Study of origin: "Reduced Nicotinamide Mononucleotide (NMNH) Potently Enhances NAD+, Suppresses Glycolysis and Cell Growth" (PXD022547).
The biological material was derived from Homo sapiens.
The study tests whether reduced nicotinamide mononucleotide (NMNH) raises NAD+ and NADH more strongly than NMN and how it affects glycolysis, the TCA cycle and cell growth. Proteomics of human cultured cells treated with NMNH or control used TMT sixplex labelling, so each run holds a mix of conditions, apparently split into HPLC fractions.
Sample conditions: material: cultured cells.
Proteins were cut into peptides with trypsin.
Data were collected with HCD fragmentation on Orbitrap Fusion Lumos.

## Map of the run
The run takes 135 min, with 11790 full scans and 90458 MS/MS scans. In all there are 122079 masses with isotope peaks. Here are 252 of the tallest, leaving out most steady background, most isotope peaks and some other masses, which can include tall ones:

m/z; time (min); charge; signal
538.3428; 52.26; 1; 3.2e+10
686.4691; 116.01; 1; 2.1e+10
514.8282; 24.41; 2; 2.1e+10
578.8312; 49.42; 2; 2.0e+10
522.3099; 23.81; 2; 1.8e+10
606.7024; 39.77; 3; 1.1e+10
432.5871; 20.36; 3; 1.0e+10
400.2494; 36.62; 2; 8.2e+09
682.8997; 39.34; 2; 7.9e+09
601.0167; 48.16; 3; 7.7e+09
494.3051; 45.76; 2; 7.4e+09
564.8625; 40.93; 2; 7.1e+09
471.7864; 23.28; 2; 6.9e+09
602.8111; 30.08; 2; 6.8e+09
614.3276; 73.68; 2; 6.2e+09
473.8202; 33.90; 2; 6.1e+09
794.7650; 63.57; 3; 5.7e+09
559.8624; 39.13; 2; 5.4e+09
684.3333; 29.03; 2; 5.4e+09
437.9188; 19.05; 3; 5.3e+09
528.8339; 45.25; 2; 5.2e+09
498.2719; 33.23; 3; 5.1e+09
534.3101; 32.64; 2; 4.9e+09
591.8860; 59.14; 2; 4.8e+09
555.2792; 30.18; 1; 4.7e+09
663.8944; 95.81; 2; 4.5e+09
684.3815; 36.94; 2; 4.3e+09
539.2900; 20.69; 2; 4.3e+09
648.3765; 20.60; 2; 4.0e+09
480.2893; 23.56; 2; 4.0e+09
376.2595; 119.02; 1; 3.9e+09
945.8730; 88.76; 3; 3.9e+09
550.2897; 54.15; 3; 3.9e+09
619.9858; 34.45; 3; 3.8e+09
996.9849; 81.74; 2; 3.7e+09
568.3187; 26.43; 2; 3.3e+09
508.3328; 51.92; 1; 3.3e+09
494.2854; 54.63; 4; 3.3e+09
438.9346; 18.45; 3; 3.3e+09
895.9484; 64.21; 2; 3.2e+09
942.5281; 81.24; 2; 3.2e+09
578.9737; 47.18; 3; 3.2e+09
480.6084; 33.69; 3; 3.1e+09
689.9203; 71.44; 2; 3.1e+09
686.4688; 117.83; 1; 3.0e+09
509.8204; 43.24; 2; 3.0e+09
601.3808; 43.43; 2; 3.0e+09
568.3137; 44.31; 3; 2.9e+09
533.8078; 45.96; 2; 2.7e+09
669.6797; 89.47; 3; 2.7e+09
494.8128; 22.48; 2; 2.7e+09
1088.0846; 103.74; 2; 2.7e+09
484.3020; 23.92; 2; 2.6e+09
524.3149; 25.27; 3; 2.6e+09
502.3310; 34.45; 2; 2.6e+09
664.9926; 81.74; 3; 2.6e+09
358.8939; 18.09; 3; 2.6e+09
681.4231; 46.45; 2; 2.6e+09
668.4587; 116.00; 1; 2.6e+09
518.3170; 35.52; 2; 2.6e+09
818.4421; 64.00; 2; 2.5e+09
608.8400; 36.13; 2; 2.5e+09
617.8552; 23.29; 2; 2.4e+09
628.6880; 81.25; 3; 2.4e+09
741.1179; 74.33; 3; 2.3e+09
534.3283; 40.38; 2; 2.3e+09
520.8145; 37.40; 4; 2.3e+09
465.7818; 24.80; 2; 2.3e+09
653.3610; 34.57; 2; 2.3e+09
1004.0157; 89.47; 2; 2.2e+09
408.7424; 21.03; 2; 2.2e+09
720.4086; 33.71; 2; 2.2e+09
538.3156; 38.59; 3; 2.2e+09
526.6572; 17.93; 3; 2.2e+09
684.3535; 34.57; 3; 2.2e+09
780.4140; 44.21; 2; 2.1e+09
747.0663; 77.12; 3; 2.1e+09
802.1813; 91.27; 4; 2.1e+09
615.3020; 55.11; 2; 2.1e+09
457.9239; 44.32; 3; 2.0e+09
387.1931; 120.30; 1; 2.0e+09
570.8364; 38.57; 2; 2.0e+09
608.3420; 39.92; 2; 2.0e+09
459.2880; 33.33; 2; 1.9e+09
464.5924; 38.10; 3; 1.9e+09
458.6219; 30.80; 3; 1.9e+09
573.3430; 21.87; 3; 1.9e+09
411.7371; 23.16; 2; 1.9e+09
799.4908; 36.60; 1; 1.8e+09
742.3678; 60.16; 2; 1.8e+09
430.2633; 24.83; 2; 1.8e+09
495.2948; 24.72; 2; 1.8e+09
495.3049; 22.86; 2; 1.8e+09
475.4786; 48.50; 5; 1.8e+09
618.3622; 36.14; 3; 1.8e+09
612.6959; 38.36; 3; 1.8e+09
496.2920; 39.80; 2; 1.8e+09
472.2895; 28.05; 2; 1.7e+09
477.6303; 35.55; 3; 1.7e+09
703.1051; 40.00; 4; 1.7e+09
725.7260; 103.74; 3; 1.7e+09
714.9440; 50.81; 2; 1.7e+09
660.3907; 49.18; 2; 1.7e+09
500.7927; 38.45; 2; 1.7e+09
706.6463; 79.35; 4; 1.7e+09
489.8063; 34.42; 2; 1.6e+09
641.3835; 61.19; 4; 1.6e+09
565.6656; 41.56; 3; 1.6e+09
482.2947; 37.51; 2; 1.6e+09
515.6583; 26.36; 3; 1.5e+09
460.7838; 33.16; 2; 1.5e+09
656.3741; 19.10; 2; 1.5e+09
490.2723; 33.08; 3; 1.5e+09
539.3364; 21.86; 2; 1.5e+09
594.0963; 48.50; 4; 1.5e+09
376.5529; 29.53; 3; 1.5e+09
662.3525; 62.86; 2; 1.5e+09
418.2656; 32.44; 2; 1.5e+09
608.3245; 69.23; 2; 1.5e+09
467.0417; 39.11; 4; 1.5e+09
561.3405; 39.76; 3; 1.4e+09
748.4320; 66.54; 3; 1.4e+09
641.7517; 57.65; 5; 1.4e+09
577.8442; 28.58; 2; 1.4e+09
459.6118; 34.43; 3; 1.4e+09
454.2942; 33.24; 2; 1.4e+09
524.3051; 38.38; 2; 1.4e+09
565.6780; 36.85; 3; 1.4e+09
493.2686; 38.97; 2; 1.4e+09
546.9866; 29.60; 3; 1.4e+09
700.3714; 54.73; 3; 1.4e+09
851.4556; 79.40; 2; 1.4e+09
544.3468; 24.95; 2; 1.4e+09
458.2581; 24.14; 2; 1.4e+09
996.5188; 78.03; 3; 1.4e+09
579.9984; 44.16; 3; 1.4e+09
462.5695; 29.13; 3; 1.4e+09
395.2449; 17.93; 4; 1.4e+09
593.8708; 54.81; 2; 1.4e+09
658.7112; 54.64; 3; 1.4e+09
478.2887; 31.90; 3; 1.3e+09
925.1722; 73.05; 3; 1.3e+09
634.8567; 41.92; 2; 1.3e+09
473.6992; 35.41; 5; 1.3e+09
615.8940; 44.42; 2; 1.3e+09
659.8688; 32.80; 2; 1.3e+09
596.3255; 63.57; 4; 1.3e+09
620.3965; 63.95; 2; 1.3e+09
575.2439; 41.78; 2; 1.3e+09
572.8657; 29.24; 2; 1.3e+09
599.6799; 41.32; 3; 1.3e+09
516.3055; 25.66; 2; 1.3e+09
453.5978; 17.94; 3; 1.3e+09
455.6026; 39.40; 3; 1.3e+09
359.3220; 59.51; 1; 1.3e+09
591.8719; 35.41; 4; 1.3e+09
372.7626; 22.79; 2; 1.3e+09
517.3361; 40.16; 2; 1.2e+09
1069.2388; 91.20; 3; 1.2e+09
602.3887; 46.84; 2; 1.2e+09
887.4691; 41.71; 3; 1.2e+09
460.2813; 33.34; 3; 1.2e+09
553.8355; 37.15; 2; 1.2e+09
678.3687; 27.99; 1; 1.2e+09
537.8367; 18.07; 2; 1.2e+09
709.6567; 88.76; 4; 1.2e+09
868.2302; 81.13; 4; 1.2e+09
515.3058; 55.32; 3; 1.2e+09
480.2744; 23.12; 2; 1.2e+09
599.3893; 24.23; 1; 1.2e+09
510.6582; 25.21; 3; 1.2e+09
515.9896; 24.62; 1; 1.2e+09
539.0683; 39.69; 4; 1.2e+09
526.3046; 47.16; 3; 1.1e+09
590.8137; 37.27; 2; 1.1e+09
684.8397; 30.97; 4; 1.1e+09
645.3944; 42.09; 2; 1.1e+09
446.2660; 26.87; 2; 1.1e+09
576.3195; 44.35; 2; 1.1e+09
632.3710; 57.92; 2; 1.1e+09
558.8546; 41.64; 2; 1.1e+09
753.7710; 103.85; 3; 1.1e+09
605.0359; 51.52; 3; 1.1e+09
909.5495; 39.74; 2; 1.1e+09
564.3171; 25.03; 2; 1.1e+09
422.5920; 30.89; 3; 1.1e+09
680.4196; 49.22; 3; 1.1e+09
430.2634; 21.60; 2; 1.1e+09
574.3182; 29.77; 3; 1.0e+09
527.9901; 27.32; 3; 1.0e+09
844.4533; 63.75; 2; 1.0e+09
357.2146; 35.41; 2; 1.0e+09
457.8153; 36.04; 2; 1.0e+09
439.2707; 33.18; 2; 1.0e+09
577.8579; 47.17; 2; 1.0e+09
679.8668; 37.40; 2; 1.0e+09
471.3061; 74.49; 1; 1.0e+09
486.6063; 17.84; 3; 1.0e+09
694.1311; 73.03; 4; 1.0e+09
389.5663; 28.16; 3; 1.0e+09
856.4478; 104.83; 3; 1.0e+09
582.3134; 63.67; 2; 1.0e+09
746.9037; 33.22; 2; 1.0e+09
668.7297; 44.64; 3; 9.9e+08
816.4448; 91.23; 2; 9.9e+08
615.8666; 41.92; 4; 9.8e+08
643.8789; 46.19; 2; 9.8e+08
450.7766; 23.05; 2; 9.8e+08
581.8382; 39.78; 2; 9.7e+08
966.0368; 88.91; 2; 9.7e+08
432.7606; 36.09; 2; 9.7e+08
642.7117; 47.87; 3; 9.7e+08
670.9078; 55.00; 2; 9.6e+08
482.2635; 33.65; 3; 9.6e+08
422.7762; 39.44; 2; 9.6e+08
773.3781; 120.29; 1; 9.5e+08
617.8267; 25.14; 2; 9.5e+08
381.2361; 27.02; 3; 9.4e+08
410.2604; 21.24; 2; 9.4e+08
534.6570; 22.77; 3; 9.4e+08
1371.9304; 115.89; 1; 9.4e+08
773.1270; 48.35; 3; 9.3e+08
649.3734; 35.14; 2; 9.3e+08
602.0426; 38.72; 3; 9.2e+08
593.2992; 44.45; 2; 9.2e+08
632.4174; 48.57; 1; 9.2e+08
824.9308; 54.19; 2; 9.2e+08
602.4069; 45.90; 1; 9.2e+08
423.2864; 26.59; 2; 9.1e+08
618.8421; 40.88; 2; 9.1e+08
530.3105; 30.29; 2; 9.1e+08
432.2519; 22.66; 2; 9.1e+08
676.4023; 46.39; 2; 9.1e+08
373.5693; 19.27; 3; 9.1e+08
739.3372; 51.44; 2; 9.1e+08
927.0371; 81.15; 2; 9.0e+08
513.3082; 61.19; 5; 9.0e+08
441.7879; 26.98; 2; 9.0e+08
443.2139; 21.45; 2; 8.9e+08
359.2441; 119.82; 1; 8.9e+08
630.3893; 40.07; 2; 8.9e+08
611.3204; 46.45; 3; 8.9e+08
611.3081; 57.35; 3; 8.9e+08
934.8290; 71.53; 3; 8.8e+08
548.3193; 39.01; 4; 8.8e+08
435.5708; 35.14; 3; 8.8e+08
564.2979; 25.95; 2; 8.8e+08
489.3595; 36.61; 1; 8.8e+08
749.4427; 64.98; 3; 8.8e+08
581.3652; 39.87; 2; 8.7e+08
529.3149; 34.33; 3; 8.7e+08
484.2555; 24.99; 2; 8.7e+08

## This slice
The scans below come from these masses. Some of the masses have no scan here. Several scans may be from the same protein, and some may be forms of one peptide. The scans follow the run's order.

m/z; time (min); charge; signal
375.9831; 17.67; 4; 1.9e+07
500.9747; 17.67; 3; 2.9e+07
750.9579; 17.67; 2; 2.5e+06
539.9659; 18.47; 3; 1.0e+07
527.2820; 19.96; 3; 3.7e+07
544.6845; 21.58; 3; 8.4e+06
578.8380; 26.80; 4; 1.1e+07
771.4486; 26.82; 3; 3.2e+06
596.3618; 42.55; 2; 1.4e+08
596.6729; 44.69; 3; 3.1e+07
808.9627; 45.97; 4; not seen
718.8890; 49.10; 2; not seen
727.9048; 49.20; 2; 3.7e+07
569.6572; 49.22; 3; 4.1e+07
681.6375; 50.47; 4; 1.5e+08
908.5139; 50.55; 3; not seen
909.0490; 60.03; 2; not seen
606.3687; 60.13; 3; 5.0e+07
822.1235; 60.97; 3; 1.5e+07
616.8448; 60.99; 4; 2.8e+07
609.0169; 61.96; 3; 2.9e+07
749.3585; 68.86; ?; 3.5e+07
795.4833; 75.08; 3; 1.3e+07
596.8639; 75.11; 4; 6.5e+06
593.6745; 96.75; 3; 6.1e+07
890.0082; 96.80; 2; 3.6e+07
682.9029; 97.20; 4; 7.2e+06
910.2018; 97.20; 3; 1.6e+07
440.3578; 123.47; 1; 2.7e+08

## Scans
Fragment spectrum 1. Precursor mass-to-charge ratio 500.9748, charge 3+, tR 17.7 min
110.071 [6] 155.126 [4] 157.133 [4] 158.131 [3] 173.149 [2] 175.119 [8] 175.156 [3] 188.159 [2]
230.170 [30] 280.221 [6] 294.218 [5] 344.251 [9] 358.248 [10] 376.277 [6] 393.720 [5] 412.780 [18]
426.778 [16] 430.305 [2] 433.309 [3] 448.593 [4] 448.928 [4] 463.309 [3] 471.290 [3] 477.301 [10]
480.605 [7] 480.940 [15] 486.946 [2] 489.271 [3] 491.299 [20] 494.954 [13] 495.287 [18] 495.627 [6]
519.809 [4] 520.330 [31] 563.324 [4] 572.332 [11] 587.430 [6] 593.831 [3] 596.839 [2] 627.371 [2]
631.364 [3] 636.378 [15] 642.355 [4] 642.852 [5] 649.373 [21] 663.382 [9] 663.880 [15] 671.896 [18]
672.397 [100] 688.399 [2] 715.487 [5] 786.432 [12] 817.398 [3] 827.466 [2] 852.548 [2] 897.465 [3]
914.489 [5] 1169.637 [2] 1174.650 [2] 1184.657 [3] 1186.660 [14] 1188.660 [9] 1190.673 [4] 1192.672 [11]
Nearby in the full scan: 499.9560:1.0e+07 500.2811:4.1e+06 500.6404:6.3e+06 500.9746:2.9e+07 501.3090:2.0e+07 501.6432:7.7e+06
Assignment: (+229.16)-K(+229.16)QHEGSK(+229.16) (confidence 0.99)
Matched peaks:
| m/z | ion |
|---|---|
| 376.277 | y1 |
| 463.309 | y2 |
| 520.330 | y3 |
| 649.373 | y4 |
| 786.432 | y5 |
| 393.720 | y5++ |
| 914.489 | y6 |
| 587.430 | b1 |
| 294.218 | b1++ |
| 715.487 | b2 |
| 358.248 | b2++ |
| 852.548 | b3 |
| 426.778 | b3++ |
| 491.299 | b4++ |
| 519.809 | b5++ |
| 563.324 | b6++ |
| 631.364 | y4-H2O |
| 897.465 | y6-NH3 |
| 110.071 | immonium H |
| 230.170 | cleaved tag |

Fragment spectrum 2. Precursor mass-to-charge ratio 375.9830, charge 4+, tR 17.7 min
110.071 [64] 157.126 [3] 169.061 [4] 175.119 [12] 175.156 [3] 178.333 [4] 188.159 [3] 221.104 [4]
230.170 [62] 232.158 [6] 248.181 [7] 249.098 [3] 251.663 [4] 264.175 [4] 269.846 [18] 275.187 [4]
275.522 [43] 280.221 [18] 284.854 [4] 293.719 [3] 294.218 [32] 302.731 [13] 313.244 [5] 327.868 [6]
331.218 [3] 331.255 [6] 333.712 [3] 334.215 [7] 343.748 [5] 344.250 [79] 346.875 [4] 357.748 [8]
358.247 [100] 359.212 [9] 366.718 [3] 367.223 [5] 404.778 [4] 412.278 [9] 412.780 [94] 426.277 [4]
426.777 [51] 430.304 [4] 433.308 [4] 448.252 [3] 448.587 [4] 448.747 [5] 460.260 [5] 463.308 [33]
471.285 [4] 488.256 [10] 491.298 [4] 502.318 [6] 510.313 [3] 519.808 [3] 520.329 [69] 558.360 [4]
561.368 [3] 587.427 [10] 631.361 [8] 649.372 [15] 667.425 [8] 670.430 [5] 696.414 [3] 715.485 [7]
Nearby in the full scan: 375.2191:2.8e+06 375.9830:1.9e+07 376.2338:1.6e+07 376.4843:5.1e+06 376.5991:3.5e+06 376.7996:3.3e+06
Same neutral mass as scan 1, in a different charge state and at about the same time. The peaks in common include scan 1's b2, b2++, b3++, b4++, b5++, y2, y3 and y4.
Assignment: (+229.16)-K(+229.16)QHEGSK(+229.16) (confidence 0.99)
Matched peaks:
| m/z | ion |
|---|---|
| 463.308 | y2 |
| 232.158 | y2++ |
| 520.329 | y3 |
| 649.372 | y4 |
| 587.427 | b1 |
| 294.218 | b1++ |
| 715.485 | b2 |
| 358.247 | b2++ |
| 426.777 | b3++ |
| 284.854 | b3+++ |
| 491.298 | b4++ |
| 327.868 | b4+++ |
| 519.808 | b5++ |
| 346.875 | b5+++ |
| 502.318 | y3-H2O |
| 251.663 | y3-H2O++ |
| 631.361 | y4-H2O |
| 448.747 | y6-H2O++ |
| 110.071 | immonium H |
| 230.170 | cleaved tag |

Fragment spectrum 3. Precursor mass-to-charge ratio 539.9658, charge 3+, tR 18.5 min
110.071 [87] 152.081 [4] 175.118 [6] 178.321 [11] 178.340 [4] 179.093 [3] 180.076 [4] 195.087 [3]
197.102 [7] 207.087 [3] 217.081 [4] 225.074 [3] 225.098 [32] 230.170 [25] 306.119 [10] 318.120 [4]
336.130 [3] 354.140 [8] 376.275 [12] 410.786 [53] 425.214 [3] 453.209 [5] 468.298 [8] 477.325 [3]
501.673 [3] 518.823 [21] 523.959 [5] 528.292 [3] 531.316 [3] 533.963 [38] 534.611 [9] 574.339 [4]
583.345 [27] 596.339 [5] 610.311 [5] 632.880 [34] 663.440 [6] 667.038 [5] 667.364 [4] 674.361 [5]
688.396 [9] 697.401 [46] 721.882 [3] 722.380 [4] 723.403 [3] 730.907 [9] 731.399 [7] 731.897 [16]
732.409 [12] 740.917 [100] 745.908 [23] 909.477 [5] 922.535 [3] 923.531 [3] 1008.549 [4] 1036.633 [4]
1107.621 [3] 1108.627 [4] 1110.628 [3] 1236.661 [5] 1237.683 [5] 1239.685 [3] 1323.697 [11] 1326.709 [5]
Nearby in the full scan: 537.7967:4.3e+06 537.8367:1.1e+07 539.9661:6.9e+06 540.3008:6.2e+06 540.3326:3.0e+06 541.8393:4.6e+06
Assignment: HSEVETDSK(+229.16)K(+229.16) (confidence 0.99)
Matched peaks:
| m/z | ion |
|---|---|
| 376.275 | y1 |
| 410.786 | y3++ |
| 468.298 | y4++ |
| 1036.633 | y5 |
| 518.823 | y5++ |
| 583.345 | y6++ |
| 632.880 | y7++ |
| 697.401 | y8++ |
| 740.917 | y9++ |
| 225.098 | b2 |
| 354.140 | b3 |
| 453.209 | b4 |
| 574.339 | y6-H2O++ |
| 688.396 | y8-H2O++ |
| 732.409 | y9-NH3++ |
| 207.087 | b2-H2O |
| 336.130 | b3-H2O |
| 197.102 | a2 |
| 425.214 | a4 |
| 533.963 | precursor-H2O+++ |
| 217.081 | int(SE) |
| 110.071 | immonium H |
| 230.170 | cleaved tag |

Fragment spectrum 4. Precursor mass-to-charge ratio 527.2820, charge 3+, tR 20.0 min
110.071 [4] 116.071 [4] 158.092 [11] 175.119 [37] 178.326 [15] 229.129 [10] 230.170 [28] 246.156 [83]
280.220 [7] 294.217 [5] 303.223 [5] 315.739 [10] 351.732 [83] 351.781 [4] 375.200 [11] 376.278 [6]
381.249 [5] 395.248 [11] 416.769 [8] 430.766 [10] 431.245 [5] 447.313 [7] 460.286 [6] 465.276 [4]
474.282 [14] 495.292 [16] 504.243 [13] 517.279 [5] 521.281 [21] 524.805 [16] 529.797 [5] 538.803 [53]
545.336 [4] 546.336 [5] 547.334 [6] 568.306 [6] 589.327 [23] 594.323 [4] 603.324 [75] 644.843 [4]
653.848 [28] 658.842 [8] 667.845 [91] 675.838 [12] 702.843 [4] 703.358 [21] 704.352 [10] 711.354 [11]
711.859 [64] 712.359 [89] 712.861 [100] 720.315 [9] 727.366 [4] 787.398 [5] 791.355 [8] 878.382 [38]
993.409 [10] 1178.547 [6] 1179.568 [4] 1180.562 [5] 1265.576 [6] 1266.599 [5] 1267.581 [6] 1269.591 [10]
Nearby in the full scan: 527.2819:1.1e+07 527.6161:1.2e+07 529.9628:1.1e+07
Assignment: (+229.16)-K(+229.16)DSASEEEAR (confidence 0.99)
Matched peaks:
| m/z | ion |
|---|---|
| 175.119 | y1 |
| 246.156 | y2 |
| 375.200 | y3 |
| 504.243 | y4 |
| 720.315 | y6 |
| 791.355 | y7 |
| 878.382 | y8 |
| 993.409 | y9 |
| 294.217 | b1++ |
| 351.732 | b2++ |
| 395.248 | b3++ |
| 430.766 | b4++ |
| 474.282 | b5++ |
| 538.803 | b6++ |
| 603.324 | b7++ |
| 667.845 | b8++ |
| 703.358 | b9++ |
| 158.092 | y1-NH3 |
| 229.129 | y2-NH3 |
| 465.276 | b5-H2O++ |
| 529.797 | b6-H2O++ |
| 594.323 | b7-H2O++ |
| 658.842 | b8-H2O++ |
| 521.281 | precursor-H2O+++ |
| 230.170 | cleaved tag |

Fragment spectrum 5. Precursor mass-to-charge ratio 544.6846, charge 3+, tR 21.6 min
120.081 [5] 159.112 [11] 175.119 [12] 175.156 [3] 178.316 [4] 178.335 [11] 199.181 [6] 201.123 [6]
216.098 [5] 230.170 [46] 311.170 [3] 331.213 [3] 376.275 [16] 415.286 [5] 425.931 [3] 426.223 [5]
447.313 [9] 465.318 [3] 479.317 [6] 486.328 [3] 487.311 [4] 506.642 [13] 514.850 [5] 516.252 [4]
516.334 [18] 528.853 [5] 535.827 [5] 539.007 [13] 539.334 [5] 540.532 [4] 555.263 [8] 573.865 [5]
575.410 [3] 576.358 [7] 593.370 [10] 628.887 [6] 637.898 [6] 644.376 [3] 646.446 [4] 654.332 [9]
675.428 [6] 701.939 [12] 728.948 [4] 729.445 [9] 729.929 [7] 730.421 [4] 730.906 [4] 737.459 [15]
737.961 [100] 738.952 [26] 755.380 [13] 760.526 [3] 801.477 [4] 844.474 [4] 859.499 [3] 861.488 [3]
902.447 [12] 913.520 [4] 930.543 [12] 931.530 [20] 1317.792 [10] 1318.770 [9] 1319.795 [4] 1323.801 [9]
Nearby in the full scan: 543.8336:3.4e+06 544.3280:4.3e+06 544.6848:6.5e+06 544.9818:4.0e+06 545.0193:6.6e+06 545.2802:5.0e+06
Assignment: K(+229.16)QNK(+229.16)VEAK(+229.16) (confidence 0.60) / (+229.16)-KQNK(+229.16)VEAK(+229.16) (confidence 0.30)
The fragments leave the site open.
Matched peaks, taking the likeliest candidate:
| m/z | ion |
|---|---|
| 376.275 | y1 |
| 447.313 | y2 |
| 576.358 | y3 |
| 675.428 | y4 |
| 573.865 | y6++ |
| 637.898 | y7++ |
| 486.328 | b2 |
| 479.317 | b4++ |
| 528.853 | b5++ |
| 593.370 | b6++ |
| 628.887 | b7++ |
| 539.007 | precursor-NH3+++ |
| 230.170 | cleaved tag |

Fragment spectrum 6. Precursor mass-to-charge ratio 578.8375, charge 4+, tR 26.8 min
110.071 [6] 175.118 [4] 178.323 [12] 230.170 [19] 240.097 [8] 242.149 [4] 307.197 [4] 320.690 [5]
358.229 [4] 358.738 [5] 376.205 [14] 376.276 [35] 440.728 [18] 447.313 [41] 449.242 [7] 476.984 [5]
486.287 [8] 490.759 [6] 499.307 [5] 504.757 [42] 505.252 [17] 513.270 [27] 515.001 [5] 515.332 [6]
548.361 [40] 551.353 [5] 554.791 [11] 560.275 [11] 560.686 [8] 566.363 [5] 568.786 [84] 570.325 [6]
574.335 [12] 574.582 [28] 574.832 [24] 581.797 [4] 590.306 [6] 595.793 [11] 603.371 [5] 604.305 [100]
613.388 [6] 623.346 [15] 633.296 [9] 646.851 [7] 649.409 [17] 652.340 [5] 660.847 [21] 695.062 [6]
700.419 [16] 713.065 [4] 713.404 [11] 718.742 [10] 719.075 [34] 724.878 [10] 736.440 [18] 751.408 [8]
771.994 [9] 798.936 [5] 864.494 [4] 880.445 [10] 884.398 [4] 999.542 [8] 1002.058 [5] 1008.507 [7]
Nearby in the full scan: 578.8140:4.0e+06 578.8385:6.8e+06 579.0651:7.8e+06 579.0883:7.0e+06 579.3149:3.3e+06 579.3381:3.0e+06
Assignment: (+229.16)-K(+229.16)ELK(+229.16)LENHQENSR (confidence 0.90)
Matched peaks:
| m/z | ion |
|---|---|
| 175.118 | y1 |
| 633.296 | y5 |
| 884.398 | y7 |
| 798.936 | y11++ |
| 358.738 | b2++ |
| 476.984 | b6+++ |
| 771.994 | b7++ |
| 515.001 | b7+++ |
| 560.686 | b8+++ |
| 603.371 | b9+++ |
| 713.404 | b12+++ |
| 574.335 | precursor-H2O++++ |
| 574.582 | precursor-NH3++++ |
| 110.071 | immonium H |
| 230.170 | cleaved tag |
| 515.332 | b7+++ isotope |
| 574.832 | precursor-NH3++++ isotope |

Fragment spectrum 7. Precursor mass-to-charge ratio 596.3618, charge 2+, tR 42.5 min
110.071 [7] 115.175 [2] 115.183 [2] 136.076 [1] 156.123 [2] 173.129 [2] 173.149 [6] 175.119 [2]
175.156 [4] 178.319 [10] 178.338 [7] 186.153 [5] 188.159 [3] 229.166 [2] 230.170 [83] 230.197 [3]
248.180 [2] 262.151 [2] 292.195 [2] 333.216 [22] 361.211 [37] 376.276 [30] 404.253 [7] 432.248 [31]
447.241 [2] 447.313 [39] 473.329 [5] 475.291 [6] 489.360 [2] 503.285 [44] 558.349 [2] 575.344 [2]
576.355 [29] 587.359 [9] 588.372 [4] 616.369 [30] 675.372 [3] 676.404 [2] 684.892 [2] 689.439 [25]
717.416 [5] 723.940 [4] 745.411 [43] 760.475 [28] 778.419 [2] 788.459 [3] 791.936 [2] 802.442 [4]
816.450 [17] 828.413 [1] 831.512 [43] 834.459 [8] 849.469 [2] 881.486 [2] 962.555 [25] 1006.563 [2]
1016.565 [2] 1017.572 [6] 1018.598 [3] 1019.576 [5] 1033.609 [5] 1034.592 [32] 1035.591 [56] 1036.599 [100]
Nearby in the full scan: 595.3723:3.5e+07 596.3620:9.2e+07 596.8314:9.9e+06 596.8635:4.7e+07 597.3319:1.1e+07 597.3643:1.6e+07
Assignment: (+229.16)-MAALEAK(+229.16) (confidence 0.99)
Matched peaks:
| m/z | ion |
|---|---|
| 376.276 | y1 |
| 447.313 | y2 |
| 576.355 | y3 |
| 689.439 | y4 |
| 760.475 | y5 |
| 831.512 | y6 |
| 361.211 | b1 |
| 432.248 | b2 |
| 503.285 | b3 |
| 616.369 | b4 |
| 745.411 | b5 |
| 816.450 | b6 |
| 558.349 | y3-H2O |
| 333.216 | a1 |
| 404.253 | a2 |
| 475.291 | a3 |
| 588.372 | a4 |
| 717.416 | a5 |
| 788.459 | a6 |
| 587.359 | precursor-H2O++ |
| 230.170 | cleaved tag |

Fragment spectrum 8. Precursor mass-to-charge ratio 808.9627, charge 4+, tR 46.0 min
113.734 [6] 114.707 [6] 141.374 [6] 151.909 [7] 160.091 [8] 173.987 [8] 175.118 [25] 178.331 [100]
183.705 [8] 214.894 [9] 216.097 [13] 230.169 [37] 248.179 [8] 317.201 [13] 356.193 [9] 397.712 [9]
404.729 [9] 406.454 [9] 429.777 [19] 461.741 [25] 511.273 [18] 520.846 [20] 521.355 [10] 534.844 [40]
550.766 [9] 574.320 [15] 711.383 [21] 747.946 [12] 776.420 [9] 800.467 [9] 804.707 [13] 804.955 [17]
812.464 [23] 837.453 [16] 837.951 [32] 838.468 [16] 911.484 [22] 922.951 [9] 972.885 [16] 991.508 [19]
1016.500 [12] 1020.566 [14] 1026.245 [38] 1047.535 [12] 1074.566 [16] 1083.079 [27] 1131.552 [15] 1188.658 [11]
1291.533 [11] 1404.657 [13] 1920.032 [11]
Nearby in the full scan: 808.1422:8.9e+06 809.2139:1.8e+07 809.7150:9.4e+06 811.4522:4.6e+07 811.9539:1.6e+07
Assignment: (+229.16)-SPSK(+229.16)PLPEVTDEYK(+229.16)NDVK(+229.16)NR (confidence 0.90)
Matched peaks:
| m/z | ion |
|---|---|
| 175.118 | y1 |
| 812.464 | y9++ |
| 1083.079 | y14++ |
| 972.885 | y19+++ |
| 317.201 | b1 |
| 429.777 | b4++ |
| 534.844 | b6++ |
| 747.946 | b10++ |
| 911.484 | y11-H2O++ |
| 1074.566 | y14-NH3++ |
| 804.707 | precursor-NH3++++ |
| 230.169 | cleaved tag |
| 804.955 | precursor-NH3++++ isotope |

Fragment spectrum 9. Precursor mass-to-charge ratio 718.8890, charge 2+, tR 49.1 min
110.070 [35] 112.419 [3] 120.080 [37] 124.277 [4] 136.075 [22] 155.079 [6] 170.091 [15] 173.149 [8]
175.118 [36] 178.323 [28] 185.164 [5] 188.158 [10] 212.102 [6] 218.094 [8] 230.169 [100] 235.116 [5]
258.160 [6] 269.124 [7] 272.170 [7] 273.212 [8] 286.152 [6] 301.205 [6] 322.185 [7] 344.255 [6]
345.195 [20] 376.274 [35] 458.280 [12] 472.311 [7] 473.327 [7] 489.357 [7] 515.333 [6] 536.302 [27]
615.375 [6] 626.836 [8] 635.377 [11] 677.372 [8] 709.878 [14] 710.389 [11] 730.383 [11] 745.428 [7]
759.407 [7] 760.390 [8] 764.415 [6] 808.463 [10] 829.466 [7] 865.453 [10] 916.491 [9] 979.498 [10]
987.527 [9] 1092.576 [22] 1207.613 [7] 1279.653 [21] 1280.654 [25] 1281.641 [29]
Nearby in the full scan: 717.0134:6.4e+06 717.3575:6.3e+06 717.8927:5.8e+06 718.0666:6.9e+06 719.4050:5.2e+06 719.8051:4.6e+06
Assignment: (+229.16)-DLNASVSAFQR (confidence 0.99)
Matched peaks:
| m/z | ion |
|---|---|
| 175.118 | y1 |
| 865.453 | y8 |
| 979.498 | y9 |
| 1092.576 | y10 |
| 345.195 | b1 |
| 458.280 | b2 |
| 730.383 | b5 |
| 829.466 | b6 |
| 916.491 | b7 |
| 987.527 | b8 |
| 286.152 | y2-NH3 |
| 709.878 | precursor-H2O++ |
| 710.389 | precursor-NH3++ |
| 120.080 | immonium F |
| 230.169 | cleaved tag |

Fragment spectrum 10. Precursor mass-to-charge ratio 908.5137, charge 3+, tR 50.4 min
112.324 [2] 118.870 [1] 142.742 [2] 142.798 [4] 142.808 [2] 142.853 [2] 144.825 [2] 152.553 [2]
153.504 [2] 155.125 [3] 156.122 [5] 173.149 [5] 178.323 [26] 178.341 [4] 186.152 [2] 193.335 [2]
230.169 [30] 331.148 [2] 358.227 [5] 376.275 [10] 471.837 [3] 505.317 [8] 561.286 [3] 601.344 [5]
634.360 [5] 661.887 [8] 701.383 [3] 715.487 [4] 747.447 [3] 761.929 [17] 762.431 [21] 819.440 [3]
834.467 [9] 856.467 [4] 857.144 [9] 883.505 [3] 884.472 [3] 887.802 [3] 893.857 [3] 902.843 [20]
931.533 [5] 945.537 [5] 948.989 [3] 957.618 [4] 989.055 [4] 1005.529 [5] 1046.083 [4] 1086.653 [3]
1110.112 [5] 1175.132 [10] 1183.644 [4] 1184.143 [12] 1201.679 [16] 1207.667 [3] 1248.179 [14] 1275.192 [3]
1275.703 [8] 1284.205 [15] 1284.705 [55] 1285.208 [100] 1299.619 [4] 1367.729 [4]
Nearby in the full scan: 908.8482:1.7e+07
Assignment: (+229.16)-QK(+229.16)LEEDAEMK(+229.16)SLEEK(+229.16) (confidence 0.99)
Matched peaks:
| m/z | ion |
|---|---|
| 376.275 | y1 |
| 505.317 | y2 |
| 634.360 | y3 |
| 747.447 | y4 |
| 834.467 | y5 |
| 661.887 | y7++ |
| 761.929 | y9++ |
| 819.440 | y10++ |
| 1183.644 | y14++ |
| 358.227 | b1 |
| 715.487 | b2 |
| 957.618 | b4 |
| 1086.653 | b5 |
| 1201.679 | b6 |
| 601.344 | b6++ |
| 701.383 | b8++ |
| 945.537 | b10++ |
| 989.055 | b11++ |
| 1110.112 | b13++ |
| 1175.132 | y14-NH3++ |
| 902.843 | precursor-NH3+++ |
| 230.169 | cleaved tag |
| 762.431 | y9++ isotope |

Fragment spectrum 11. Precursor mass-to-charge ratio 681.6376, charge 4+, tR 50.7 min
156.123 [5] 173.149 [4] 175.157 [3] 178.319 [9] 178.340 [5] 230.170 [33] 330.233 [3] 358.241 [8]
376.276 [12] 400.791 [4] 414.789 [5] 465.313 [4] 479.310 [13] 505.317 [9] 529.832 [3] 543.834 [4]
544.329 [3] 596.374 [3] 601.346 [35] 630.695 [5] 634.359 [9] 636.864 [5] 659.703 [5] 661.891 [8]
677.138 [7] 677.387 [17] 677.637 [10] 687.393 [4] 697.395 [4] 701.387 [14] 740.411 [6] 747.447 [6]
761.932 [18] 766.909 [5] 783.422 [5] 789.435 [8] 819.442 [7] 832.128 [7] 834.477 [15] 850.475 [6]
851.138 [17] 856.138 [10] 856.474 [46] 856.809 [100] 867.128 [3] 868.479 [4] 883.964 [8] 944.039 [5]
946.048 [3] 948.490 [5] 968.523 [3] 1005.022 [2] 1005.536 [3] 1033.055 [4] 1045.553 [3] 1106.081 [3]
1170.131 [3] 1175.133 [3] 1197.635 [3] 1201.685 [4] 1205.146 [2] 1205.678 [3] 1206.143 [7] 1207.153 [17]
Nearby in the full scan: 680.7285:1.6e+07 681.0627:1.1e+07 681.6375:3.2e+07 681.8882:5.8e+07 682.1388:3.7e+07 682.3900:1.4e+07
Same neutral mass as scan 10, in a different charge state and at about the same time. Shared peaks include scan 10's y1, y2, y3, y4, y5, y7++, y9++ and y10++.
Assignment: (+229.16)-QK(+229.16)LEEDAEMK(+229.16)SLEEK(+229.16) (confidence 0.99)
Matched peaks:
| m/z | ion |
|---|---|
| 376.276 | y1 |
| 505.317 | y2 |
| 634.359 | y3 |
| 747.447 | y4 |
| 834.477 | y5 |
| 596.374 | y6++ |
| 661.891 | y7++ |
| 761.932 | y9++ |
| 819.442 | y10++ |
| 883.964 | y11++ |
| 948.490 | y12++ |
| 1005.022 | y13++ |
| 789.435 | y14+++ |
| 358.241 | b2++ |
| 414.789 | b3++ |
| 479.310 | b4++ |
| 543.834 | b5++ |
| 1201.685 | b6 |
| 601.346 | b6++ |
| 636.864 | b7++ |
| 701.387 | b8++ |
| 766.909 | b9++ |
| 630.695 | b10+++ |
| 659.703 | b11+++ |
| 697.395 | b12+++ |
| 740.411 | b13+++ |
| 783.422 | b14+++ |
| 1175.133 | y14-NH3++ |
| 330.233 | a1 |
| 677.138 | precursor-H2O++++ |
| 677.387 | precursor-NH3++++ |
| 230.170 | cleaved tag |
| 677.637 | precursor-NH3++++ isotope |

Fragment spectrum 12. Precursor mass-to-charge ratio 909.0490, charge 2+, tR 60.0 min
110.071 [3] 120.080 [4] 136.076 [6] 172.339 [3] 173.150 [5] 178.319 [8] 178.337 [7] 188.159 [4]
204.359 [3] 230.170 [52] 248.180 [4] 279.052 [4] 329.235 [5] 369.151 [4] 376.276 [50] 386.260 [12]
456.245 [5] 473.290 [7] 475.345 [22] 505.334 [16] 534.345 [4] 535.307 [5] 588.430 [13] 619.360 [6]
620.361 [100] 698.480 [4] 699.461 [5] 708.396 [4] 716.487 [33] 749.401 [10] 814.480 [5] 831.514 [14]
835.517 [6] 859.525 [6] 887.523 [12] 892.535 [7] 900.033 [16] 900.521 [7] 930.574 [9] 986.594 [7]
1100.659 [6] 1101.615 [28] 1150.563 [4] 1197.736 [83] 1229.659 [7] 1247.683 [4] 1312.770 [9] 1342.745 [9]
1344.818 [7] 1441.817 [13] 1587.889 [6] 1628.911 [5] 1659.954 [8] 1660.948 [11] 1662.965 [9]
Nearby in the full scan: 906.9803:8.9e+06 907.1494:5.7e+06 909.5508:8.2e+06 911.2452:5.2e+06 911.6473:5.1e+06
Assignment: FK(+229.16)DPGLVDQLVK(+229.16) (confidence 0.99)
Matched peaks:
| m/z | ion |
|---|---|
| 376.276 | y1 |
| 475.345 | y2 |
| 588.430 | y3 |
| 716.487 | y4 |
| 831.514 | y5 |
| 930.574 | y6 |
| 1197.736 | y9 |
| 1312.770 | y10 |
| 835.517 | y11++ |
| 505.334 | b2 |
| 620.361 | b3 |
| 887.523 | b6 |
| 986.594 | b7 |
| 1101.615 | b8 |
| 1342.745 | b10 |
| 1441.817 | b11 |
| 698.480 | y4-H2O |
| 699.461 | y4-NH3 |
| 814.480 | y5-NH3 |
| 859.525 | a6 |
| 456.245 | int(LVDQ) |
| 473.290 | int(K(+229.16)D) |
| 120.080 | immonium F |
| 230.170 | cleaved tag |

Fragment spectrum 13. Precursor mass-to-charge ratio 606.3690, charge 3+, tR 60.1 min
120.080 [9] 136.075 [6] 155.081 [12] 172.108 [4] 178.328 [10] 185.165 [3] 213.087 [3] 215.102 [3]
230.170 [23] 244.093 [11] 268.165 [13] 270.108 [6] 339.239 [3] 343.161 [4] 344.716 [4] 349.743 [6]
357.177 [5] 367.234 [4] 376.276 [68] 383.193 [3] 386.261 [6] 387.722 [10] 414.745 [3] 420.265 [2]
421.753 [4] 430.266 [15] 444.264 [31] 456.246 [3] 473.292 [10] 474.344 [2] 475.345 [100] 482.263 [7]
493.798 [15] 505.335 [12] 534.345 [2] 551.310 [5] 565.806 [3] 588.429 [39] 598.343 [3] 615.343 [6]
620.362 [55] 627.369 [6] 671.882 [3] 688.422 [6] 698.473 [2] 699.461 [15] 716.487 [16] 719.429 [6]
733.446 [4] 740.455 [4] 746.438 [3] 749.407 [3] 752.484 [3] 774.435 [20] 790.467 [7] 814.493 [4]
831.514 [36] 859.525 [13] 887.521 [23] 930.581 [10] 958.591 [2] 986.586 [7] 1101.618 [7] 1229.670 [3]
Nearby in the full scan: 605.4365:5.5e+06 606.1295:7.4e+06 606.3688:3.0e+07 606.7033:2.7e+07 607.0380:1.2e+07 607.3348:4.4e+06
Same neutral mass as scan 12, in a different charge state and at about the same time. Shared peaks include that scan's b7, b8, y1, y2, y3, y4, y5 and y6.
Assignment: FK(+229.16)DPGLVDQLVK(+229.16) (confidence 0.99)
Matched peaks:
| m/z | ion |
|---|---|
| 376.276 | y1 |
| 475.345 | y2 |
| 588.429 | y3 |
| 716.487 | y4 |
| 831.514 | y5 |
| 930.581 | y6 |
| 505.335 | b2 |
| 620.362 | b3 |
| 774.435 | b5 |
| 387.722 | b5++ |
| 887.521 | b6 |
| 444.264 | b6++ |
| 986.586 | b7 |
| 493.798 | b7++ |
| 1101.618 | b8 |
| 551.310 | b8++ |
| 1229.670 | b9 |
| 615.343 | b9++ |
| 671.882 | b10++ |
| 698.473 | y4-H2O |
| 699.461 | y4-NH3 |
| 814.493 | y5-NH3 |
| 746.438 | a5 |
| 859.525 | a6 |
| 958.591 | a7 |
| 155.081 | int(PG) |
| 213.087 | int(DP) |
| 215.102 | int(VD) |
| 244.093 | int(DQ) |
| 268.165 | int(PGL) |
| 270.108 | int(DPG) |
| 343.161 | int(VDQ) |
| 357.177 | int(DQL) |
| 367.234 | int(PGLV) |
| 383.193 | int(DPGL) |
| 456.246 | int(LVDQ) |
| 473.292 | int(K(+229.16)D) |
| 482.263 | int(PGLVD) |
| 627.369 | int(K(+229.16)DPG) |
| 120.080 | immonium F |
| 230.170 | cleaved tag |

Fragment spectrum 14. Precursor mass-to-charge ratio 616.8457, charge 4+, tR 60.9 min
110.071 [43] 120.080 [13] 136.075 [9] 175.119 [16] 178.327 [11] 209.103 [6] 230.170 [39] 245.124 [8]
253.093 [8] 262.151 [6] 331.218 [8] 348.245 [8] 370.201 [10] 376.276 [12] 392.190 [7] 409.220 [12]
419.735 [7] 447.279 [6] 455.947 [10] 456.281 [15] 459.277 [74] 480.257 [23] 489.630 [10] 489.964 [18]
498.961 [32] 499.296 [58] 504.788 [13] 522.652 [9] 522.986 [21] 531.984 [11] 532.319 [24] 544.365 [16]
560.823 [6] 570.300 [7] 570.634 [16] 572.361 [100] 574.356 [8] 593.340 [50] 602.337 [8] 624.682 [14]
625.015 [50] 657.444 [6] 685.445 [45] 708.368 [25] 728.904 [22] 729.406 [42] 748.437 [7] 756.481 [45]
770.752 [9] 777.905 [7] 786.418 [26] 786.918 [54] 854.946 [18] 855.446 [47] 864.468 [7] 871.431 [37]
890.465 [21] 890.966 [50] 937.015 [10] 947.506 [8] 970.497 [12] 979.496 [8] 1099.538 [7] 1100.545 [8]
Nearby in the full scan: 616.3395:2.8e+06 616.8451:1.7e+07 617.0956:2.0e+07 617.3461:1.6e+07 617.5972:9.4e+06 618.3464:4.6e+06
Assignment: (+229.16)-TQLIAHDK(+229.16)EVYDIAFSR (confidence 0.99)
Matched peaks:
| m/z | ion |
|---|---|
| 175.119 | y1 |
| 262.151 | y2 |
| 409.220 | y3 |
| 480.257 | y4 |
| 593.340 | y5 |
| 708.368 | y6 |
| 871.431 | y7 |
| 970.497 | y8 |
| 1099.538 | y9 |
| 728.904 | y10++ |
| 786.418 | y11++ |
| 854.946 | y12++ |
| 570.300 | y12+++ |
| 890.465 | y13++ |
| 331.218 | b1 |
| 459.277 | b2 |
| 572.361 | b3 |
| 685.445 | b4 |
| 756.481 | b5 |
| 447.279 | b6++ |
| 504.788 | b7++ |
| 455.947 | b8+++ |
| 498.961 | b9+++ |
| 531.984 | b10+++ |
| 624.682 | b12+++ |
| 245.124 | y2-NH3 |
| 392.190 | y3-NH3 |
| 777.905 | y11-NH3++ |
| 544.365 | a3 |
| 209.103 | int(AH) |
| 253.093 | int(HD) |
| 602.337 | int(DK(+229.16)E) |
| 110.071 | immonium H |
| 120.080 | immonium F |
| 136.075 | immonium Y |
| 230.170 | cleaved tag |
| 456.281 | b8+++ isotope |
| 499.296 | b9+++ isotope |
| 1100.545 | y9 isotope |

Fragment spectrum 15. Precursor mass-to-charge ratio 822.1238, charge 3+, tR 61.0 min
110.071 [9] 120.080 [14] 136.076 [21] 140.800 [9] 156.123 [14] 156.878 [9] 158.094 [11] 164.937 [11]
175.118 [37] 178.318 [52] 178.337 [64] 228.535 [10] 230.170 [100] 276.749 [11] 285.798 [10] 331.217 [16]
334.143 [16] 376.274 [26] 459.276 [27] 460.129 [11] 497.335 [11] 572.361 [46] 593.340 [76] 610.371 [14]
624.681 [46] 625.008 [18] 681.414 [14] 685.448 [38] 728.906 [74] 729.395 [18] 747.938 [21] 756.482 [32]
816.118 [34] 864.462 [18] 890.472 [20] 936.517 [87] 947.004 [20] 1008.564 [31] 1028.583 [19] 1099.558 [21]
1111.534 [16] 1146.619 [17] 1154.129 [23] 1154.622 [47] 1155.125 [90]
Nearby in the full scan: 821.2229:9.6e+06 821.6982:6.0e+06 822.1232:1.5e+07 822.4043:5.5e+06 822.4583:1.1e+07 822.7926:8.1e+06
Same neutral mass as scan 14, in a different charge state and at about the same time. Shared peaks include that scan's b3, b4, b5, y1, y5, y9, y10++ and y13++.
Assignment: (+229.16)-TQLIAHDK(+229.16)EVYDIAFSR (confidence 0.99)
Matched peaks:
| m/z | ion |
|---|---|
| 175.118 | y1 |
| 593.340 | y5 |
| 1099.558 | y9 |
| 728.906 | y10++ |
| 890.472 | y13++ |
| 947.004 | y14++ |
| 331.217 | b1 |
| 459.276 | b2 |
| 572.361 | b3 |
| 685.448 | b4 |
| 756.482 | b5 |
| 1008.564 | b7 |
| 747.938 | b9++ |
| 936.517 | b12++ |
| 1028.583 | b14++ |
| 158.094 | y1-NH3 |
| 816.118 | precursor-H2O+++ |
| 110.071 | immonium H |
| 120.080 | immonium F |
| 136.076 | immonium Y |
| 230.170 | cleaved tag |

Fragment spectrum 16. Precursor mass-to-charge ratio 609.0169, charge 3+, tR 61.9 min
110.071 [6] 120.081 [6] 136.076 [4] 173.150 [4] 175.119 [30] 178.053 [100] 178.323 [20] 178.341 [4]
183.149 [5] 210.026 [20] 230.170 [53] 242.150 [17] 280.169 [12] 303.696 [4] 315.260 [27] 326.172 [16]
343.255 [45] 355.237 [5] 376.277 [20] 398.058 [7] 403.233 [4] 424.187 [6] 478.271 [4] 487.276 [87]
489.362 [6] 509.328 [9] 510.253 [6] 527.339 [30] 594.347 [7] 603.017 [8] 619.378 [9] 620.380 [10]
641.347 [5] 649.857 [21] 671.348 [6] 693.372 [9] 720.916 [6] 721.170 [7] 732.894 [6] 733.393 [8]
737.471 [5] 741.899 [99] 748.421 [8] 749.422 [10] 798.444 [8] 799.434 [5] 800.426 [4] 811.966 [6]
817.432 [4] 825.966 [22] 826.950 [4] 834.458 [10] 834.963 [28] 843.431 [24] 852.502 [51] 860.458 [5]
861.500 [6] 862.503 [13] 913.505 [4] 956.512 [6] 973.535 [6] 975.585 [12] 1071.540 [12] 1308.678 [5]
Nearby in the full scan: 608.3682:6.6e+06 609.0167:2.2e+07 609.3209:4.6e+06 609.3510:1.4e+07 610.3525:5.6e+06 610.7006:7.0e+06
Assignment: (+229.16)-LPSPLDITAERVER (confidence 0.99)
Matched peaks:
| m/z | ion |
|---|---|
| 175.119 | y1 |
| 403.233 | y3 |
| 280.169 | y4++ |
| 860.458 | y7 |
| 973.535 | y8 |
| 487.276 | y8++ |
| 649.857 | y11++ |
| 693.372 | y12++ |
| 741.899 | y13++ |
| 343.255 | b1 |
| 527.339 | b3 |
| 737.471 | b5 |
| 852.502 | b6 |
| 825.966 | b13++ |
| 671.348 | y5-NH3 |
| 843.431 | y7-NH3 |
| 956.512 | y8-NH3 |
| 478.271 | y8-H2O++ |
| 1071.540 | y9-NH3 |
| 641.347 | y11-NH3++ |
| 732.894 | y13-H2O++ |
| 733.393 | y13-NH3++ |
| 509.328 | b3-H2O |
| 315.260 | a1 |
| 603.017 | precursor-H2O+++ |
| 326.172 | int(PLD) |
| 510.253 | int(PSPLD) |
| 230.170 | cleaved tag |

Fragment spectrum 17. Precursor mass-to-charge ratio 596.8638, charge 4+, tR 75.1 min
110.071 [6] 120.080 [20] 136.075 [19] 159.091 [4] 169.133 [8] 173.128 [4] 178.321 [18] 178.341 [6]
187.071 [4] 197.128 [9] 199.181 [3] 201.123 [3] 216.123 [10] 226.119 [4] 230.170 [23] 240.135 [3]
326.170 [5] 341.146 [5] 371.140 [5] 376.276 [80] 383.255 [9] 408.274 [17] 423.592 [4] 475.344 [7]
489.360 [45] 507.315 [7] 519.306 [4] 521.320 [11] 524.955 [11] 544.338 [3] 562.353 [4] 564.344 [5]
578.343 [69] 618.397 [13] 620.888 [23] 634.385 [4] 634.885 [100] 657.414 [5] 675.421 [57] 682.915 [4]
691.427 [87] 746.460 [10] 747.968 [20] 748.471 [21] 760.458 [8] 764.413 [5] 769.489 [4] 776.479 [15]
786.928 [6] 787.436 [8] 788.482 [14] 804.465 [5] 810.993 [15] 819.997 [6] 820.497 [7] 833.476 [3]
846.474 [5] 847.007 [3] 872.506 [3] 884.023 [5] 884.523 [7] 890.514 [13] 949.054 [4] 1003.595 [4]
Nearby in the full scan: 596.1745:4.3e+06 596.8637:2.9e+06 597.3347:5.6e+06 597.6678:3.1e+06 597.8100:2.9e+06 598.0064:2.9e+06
Assignment: (+229.16)-DIK(+229.16)PENLLLGSAGELK(+229.16) (confidence 0.99)
Matched peaks:
| m/z | ion |
|---|---|
| 376.276 | y1 |
| 489.360 | y2 |
| 618.397 | y3 |
| 675.421 | y4 |
| 746.460 | y5 |
| 890.514 | y7 |
| 1003.595 | y8 |
| 408.274 | b3++ |
| 521.320 | b5++ |
| 578.343 | b6++ |
| 634.885 | b7++ |
| 691.427 | b8++ |
| 747.968 | b9++ |
| 776.479 | b10++ |
| 819.997 | b11++ |
| 884.023 | b13++ |
| 657.414 | y4-H2O |
| 872.506 | y7-H2O |
| 682.915 | b8-NH3++ |
| 810.993 | b11-H2O++ |
| 847.007 | b12-NH3++ |
| 187.071 | int(GE) |
| 341.146 | int(PEN) |
| 230.170 | cleaved tag |
| 748.471 | b9++ isotope |
| 820.497 | b11++ isotope |
| 884.523 | b13++ isotope |

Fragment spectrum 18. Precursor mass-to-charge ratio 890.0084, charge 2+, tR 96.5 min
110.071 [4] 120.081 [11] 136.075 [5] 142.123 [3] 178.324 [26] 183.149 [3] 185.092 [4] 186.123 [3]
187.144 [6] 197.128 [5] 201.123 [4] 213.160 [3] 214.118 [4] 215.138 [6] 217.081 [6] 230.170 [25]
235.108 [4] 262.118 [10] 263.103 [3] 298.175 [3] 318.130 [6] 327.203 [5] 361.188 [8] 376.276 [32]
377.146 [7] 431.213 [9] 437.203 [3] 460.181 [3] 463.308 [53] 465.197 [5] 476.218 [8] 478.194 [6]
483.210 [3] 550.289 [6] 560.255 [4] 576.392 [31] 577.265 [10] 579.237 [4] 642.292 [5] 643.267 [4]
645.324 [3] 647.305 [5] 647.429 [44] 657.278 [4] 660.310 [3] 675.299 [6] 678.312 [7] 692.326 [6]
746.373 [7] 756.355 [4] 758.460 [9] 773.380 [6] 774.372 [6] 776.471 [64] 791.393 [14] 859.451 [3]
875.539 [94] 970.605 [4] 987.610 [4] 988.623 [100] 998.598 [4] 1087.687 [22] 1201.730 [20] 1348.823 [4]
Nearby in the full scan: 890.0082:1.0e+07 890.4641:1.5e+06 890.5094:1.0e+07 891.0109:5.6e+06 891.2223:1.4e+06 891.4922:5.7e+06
Assignment: LTTDFNVIVEALSK(+229.16) (confidence 0.99)
Matched peaks:
| m/z | ion |
|---|---|
| 376.276 | y1 |
| 463.308 | y2 |
| 576.392 | y3 |
| 647.429 | y4 |
| 776.471 | y5 |
| 875.539 | y6 |
| 988.623 | y7 |
| 1087.687 | y8 |
| 1201.730 | y9 |
| 215.138 | b2 |
| 431.213 | b4 |
| 692.326 | b6 |
| 791.393 | b7 |
| 758.460 | y5-H2O |
| 970.605 | y7-H2O |
| 197.128 | b2-H2O |
| 298.175 | b3-H2O |
| 675.299 | b6-NH3 |
| 773.380 | b7-H2O |
| 774.372 | b7-NH3 |
| 187.144 | a2 |
| 186.123 | int(NV-CO) |
| 201.123 | int(LS) |
| 213.160 | int(VI) |
| 214.118 | int(NV) |
| 217.081 | int(TD) |
| 235.108 | int(DF-CO) |
| 262.118 | int(FN) |
| 263.103 | int(DF) |
| 318.130 | int(TTD) |
| 327.203 | int(NVI) |
| 361.188 | int(FNV) |
| 377.146 | int(DFN) |
| 465.197 | int(TTDF) |
| 476.218 | int(DFNV) |
| 478.194 | int(TDFN) |
| 120.081 | immonium F |
| 230.170 | cleaved tag |

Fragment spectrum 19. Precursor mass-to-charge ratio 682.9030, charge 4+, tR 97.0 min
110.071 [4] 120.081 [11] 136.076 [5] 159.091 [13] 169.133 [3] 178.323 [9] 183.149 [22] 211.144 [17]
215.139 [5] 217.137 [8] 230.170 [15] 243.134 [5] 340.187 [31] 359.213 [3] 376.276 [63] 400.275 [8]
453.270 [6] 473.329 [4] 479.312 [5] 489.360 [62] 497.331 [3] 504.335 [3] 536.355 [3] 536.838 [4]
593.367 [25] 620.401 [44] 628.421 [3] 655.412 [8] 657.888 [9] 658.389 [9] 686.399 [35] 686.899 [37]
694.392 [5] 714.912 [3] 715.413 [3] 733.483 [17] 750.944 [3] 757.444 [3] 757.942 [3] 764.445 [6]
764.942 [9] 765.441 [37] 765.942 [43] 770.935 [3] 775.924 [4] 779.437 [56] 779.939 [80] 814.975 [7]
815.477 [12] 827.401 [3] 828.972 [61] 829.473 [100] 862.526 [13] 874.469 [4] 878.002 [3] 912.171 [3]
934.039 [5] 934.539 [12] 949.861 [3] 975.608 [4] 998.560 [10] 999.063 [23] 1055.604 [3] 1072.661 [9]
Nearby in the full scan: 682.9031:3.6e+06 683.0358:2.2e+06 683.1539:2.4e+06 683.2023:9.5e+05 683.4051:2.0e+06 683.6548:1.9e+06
Assignment: (+229.16)-EQIK(+229.16)LDEGWVPLEIMIK(+229.16) (confidence 0.99)
Matched peaks:
| m/z | ion |
|---|---|
| 376.276 | y1 |
| 489.360 | y2 |
| 620.401 | y3 |
| 733.483 | y4 |
| 862.526 | y5 |
| 975.608 | y6 |
| 1072.661 | y7 |
| 536.838 | y7++ |
| 359.213 | b1 |
| 479.312 | b4++ |
| 593.367 | b6++ |
| 657.888 | b7++ |
| 686.399 | b8++ |
| 779.437 | b9++ |
| 828.972 | b10++ |
| 934.039 | b12++ |
| 998.560 | b13++ |
| 183.149 | int(PL-CO) |
| 211.144 | int(PL) |
| 215.139 | int(LE-CO) |
| 243.134 | int(LE) |
| 340.187 | int(PLE) |
| 453.270 | int(PLEI) |
| 159.091 | immonium W |
| 230.170 | cleaved tag |
| 658.389 | b7++ isotope |
| 686.899 | b8++ isotope |
| 779.939 | b9++ isotope |
| 829.473 | b10++ isotope |
| 999.063 | b13++ isotope |

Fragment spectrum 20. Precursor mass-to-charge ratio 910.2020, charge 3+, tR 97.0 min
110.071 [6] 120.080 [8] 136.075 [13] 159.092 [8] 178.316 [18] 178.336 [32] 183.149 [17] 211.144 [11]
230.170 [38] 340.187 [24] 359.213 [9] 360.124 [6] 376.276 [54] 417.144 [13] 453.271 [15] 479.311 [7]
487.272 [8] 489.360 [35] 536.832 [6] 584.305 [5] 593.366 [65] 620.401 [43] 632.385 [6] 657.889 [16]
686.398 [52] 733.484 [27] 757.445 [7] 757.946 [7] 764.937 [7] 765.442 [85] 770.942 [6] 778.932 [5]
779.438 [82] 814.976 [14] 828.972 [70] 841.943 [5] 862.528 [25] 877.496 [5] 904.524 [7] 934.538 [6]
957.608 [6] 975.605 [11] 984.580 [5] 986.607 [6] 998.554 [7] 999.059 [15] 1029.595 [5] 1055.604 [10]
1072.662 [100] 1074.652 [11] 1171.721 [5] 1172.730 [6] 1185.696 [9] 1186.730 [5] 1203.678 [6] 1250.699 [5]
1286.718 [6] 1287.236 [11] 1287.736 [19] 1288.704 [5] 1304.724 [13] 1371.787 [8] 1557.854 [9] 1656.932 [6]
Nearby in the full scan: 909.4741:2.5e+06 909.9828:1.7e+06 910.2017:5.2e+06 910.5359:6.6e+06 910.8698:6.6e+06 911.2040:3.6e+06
Same neutral mass as scan 19, at another charge and at about the same time. Shared peaks include scan 19's y1, y2, y3, y4, y5, y6, y7 and y7++.
Assignment: (+229.16)-EQIK(+229.16)LDEGWVPLEIMIK(+229.16) (confidence 0.99)
Matched peaks:
| m/z | ion |
|---|---|
| 376.276 | y1 |
| 489.360 | y2 |
| 620.401 | y3 |
| 733.484 | y4 |
| 862.528 | y5 |
| 975.605 | y6 |
| 1072.662 | y7 |
| 536.832 | y7++ |
| 1171.721 | y8 |
| 1185.696 | y16++ |
| 359.213 | b1 |
| 487.272 | b2 |
| 957.608 | b4 |
| 479.311 | b4++ |
| 593.366 | b6++ |
| 657.889 | b7++ |
| 1371.787 | b8 |
| 686.398 | b8++ |
| 1557.854 | b9 |
| 779.438 | b9++ |
| 1656.932 | b10 |
| 828.972 | b10++ |
| 877.496 | b11++ |
| 998.554 | b13++ |
| 904.524 | precursor-NH3+++ |
| 183.149 | int(PL-CO) |
| 211.144 | int(PL) |
| 340.187 | int(PLE) |
| 453.271 | int(PLEI) |
| 159.092 | immonium W |
| 230.170 | cleaved tag |
| 999.059 | b13++ isotope |
| 1172.730 | y8 isotope |

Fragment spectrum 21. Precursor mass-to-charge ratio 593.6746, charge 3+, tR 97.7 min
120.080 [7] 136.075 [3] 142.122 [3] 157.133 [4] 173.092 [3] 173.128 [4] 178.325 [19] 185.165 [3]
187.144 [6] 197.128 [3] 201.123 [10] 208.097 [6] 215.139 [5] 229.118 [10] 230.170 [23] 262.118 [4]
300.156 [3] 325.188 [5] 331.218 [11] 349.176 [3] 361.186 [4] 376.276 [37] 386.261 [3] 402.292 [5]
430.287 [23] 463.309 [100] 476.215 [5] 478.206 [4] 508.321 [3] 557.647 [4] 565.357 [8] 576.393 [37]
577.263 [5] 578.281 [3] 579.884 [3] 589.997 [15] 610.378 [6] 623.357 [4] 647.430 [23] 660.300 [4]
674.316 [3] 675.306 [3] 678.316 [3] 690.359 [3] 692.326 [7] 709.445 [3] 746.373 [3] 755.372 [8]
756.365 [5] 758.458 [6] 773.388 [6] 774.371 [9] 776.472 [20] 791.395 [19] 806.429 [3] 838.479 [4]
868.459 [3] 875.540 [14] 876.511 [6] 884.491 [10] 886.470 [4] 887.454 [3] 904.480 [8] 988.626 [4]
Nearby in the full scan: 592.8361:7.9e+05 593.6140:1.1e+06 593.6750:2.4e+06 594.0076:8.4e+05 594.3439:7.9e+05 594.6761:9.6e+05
Same neutral mass as scan 18, at another charge. The peaks in common include that scan's b7, y1, y2, y3, y4, y5, y6 and y7.
Assignment: LTTDFNVIVEALSK(+229.16) (confidence 0.99)
Matched peaks:
| m/z | ion |
|---|---|
| 376.276 | y1 |
| 463.309 | y2 |
| 576.393 | y3 |
| 647.430 | y4 |
| 776.472 | y5 |
| 875.540 | y6 |
| 988.626 | y7 |
| 215.139 | b2 |
| 578.281 | b5 |
| 692.326 | b6 |
| 791.395 | b7 |
| 904.480 | b8 |
| 758.458 | y5-H2O |
| 197.128 | b2-H2O |
| 674.316 | b6-H2O |
| 675.306 | b6-NH3 |
| 773.388 | b7-H2O |
| 774.371 | b7-NH3 |
| 886.470 | b8-H2O |
| 887.454 | b8-NH3 |
| 187.144 | a2 |
| 173.128 | int(LS-CO) |
| 201.123 | int(LS) |
| 229.118 | int(VE) |
| 262.118 | int(FN) |
| 300.156 | int(VEA) |
| 361.186 | int(FNV) |
| 476.215 | int(DFNV) |
| 120.080 | immonium F |
| 230.170 | cleaved tag |

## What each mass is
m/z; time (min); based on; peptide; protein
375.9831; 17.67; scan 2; (+229.16)-K(+229.16)QHEGSK(+229.16); SARS1
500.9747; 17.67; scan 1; (+229.16)-K(+229.16)QHEGSK(+229.16); SARS1
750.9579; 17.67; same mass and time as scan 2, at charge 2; (+229.16)-K(+229.16)QHEGSK(+229.16); SARS1
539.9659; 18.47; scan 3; HSEVETDSK(+229.16)K(+229.16); LYAR
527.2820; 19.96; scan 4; (+229.16)-K(+229.16)DSASEEEAR; LYAR
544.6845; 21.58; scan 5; K(+229.16)QNK(+229.16)VEAK(+229.16) (site uncertain); SSB
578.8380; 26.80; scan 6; (+229.16)-K(+229.16)ELK(+229.16)LENHQENSR; LYAR
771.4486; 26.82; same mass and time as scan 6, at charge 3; (+229.16)-K(+229.16)ELK(+229.16)LENHQENSR; LYAR
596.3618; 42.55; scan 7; (+229.16)-MAALEAK(+229.16); SSB
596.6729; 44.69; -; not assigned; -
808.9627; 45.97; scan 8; (+229.16)-SPSK(+229.16)PLPEVTDEYK(+229.16)NDVK(+229.16)NR; SSB
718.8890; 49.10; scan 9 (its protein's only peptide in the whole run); (+229.16)-DLNASVSAFQR; TCIRG1 (rests on one peptide)
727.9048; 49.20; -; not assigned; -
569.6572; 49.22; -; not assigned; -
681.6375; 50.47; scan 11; (+229.16)-QK(+229.16)LEEDAEMK(+229.16)SLEEK(+229.16); SSB
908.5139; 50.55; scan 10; (+229.16)-QK(+229.16)LEEDAEMK(+229.16)SLEEK(+229.16); SSB
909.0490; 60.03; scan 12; FK(+229.16)DPGLVDQLVK(+229.16); SARS1
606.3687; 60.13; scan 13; FK(+229.16)DPGLVDQLVK(+229.16); SARS1
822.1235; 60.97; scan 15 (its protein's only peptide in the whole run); (+229.16)-TQLIAHDK(+229.16)EVYDIAFSR; DCAF7 (rests on one peptide)
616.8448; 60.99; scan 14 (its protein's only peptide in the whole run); (+229.16)-TQLIAHDK(+229.16)EVYDIAFSR; DCAF7 (rests on one peptide)
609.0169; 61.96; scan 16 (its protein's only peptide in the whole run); (+229.16)-LPSPLDITAERVER; EFL1 (rests on one peptide)
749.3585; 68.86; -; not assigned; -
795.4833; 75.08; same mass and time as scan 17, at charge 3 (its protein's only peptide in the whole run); (+229.16)-DIK(+229.16)PENLLLGSAGELK(+229.16); AURKA (rests on one peptide)
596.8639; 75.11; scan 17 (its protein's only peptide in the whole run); (+229.16)-DIK(+229.16)PENLLLGSAGELK(+229.16); AURKA (rests on one peptide)
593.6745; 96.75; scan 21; LTTDFNVIVEALSK(+229.16); SSB
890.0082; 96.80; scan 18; LTTDFNVIVEALSK(+229.16); SSB
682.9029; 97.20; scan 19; (+229.16)-EQIK(+229.16)LDEGWVPLEIMIK(+229.16); SSB
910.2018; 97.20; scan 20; (+229.16)-EQIK(+229.16)LDEGWVPLEIMIK(+229.16); SSB
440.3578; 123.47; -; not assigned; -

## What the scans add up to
- Scans 1, 2, 12 and 13: 2 peptides of Serine--tRNA ligase, cytoplasmic (SARS1, P49591). These scans cover residues 27-38 and 486-492 of its 514 residues.
- Scans 3, 4 and 6: 3 peptides of Cell growth-regulating nucleolar protein (LYAR, Q9NX58). These scans cover residues 204-216, 256-265 and 275-284 of its 379 residues.
- Scans 5, 7, 8, 10, 11, 18, 19, 20 and 21: 6 peptides of Lupus La protein (SSB, P05455). These scans cover residues 10-16, 38-54, 61-74, 92-111, 197-204 and 215-229 of its 408 residues.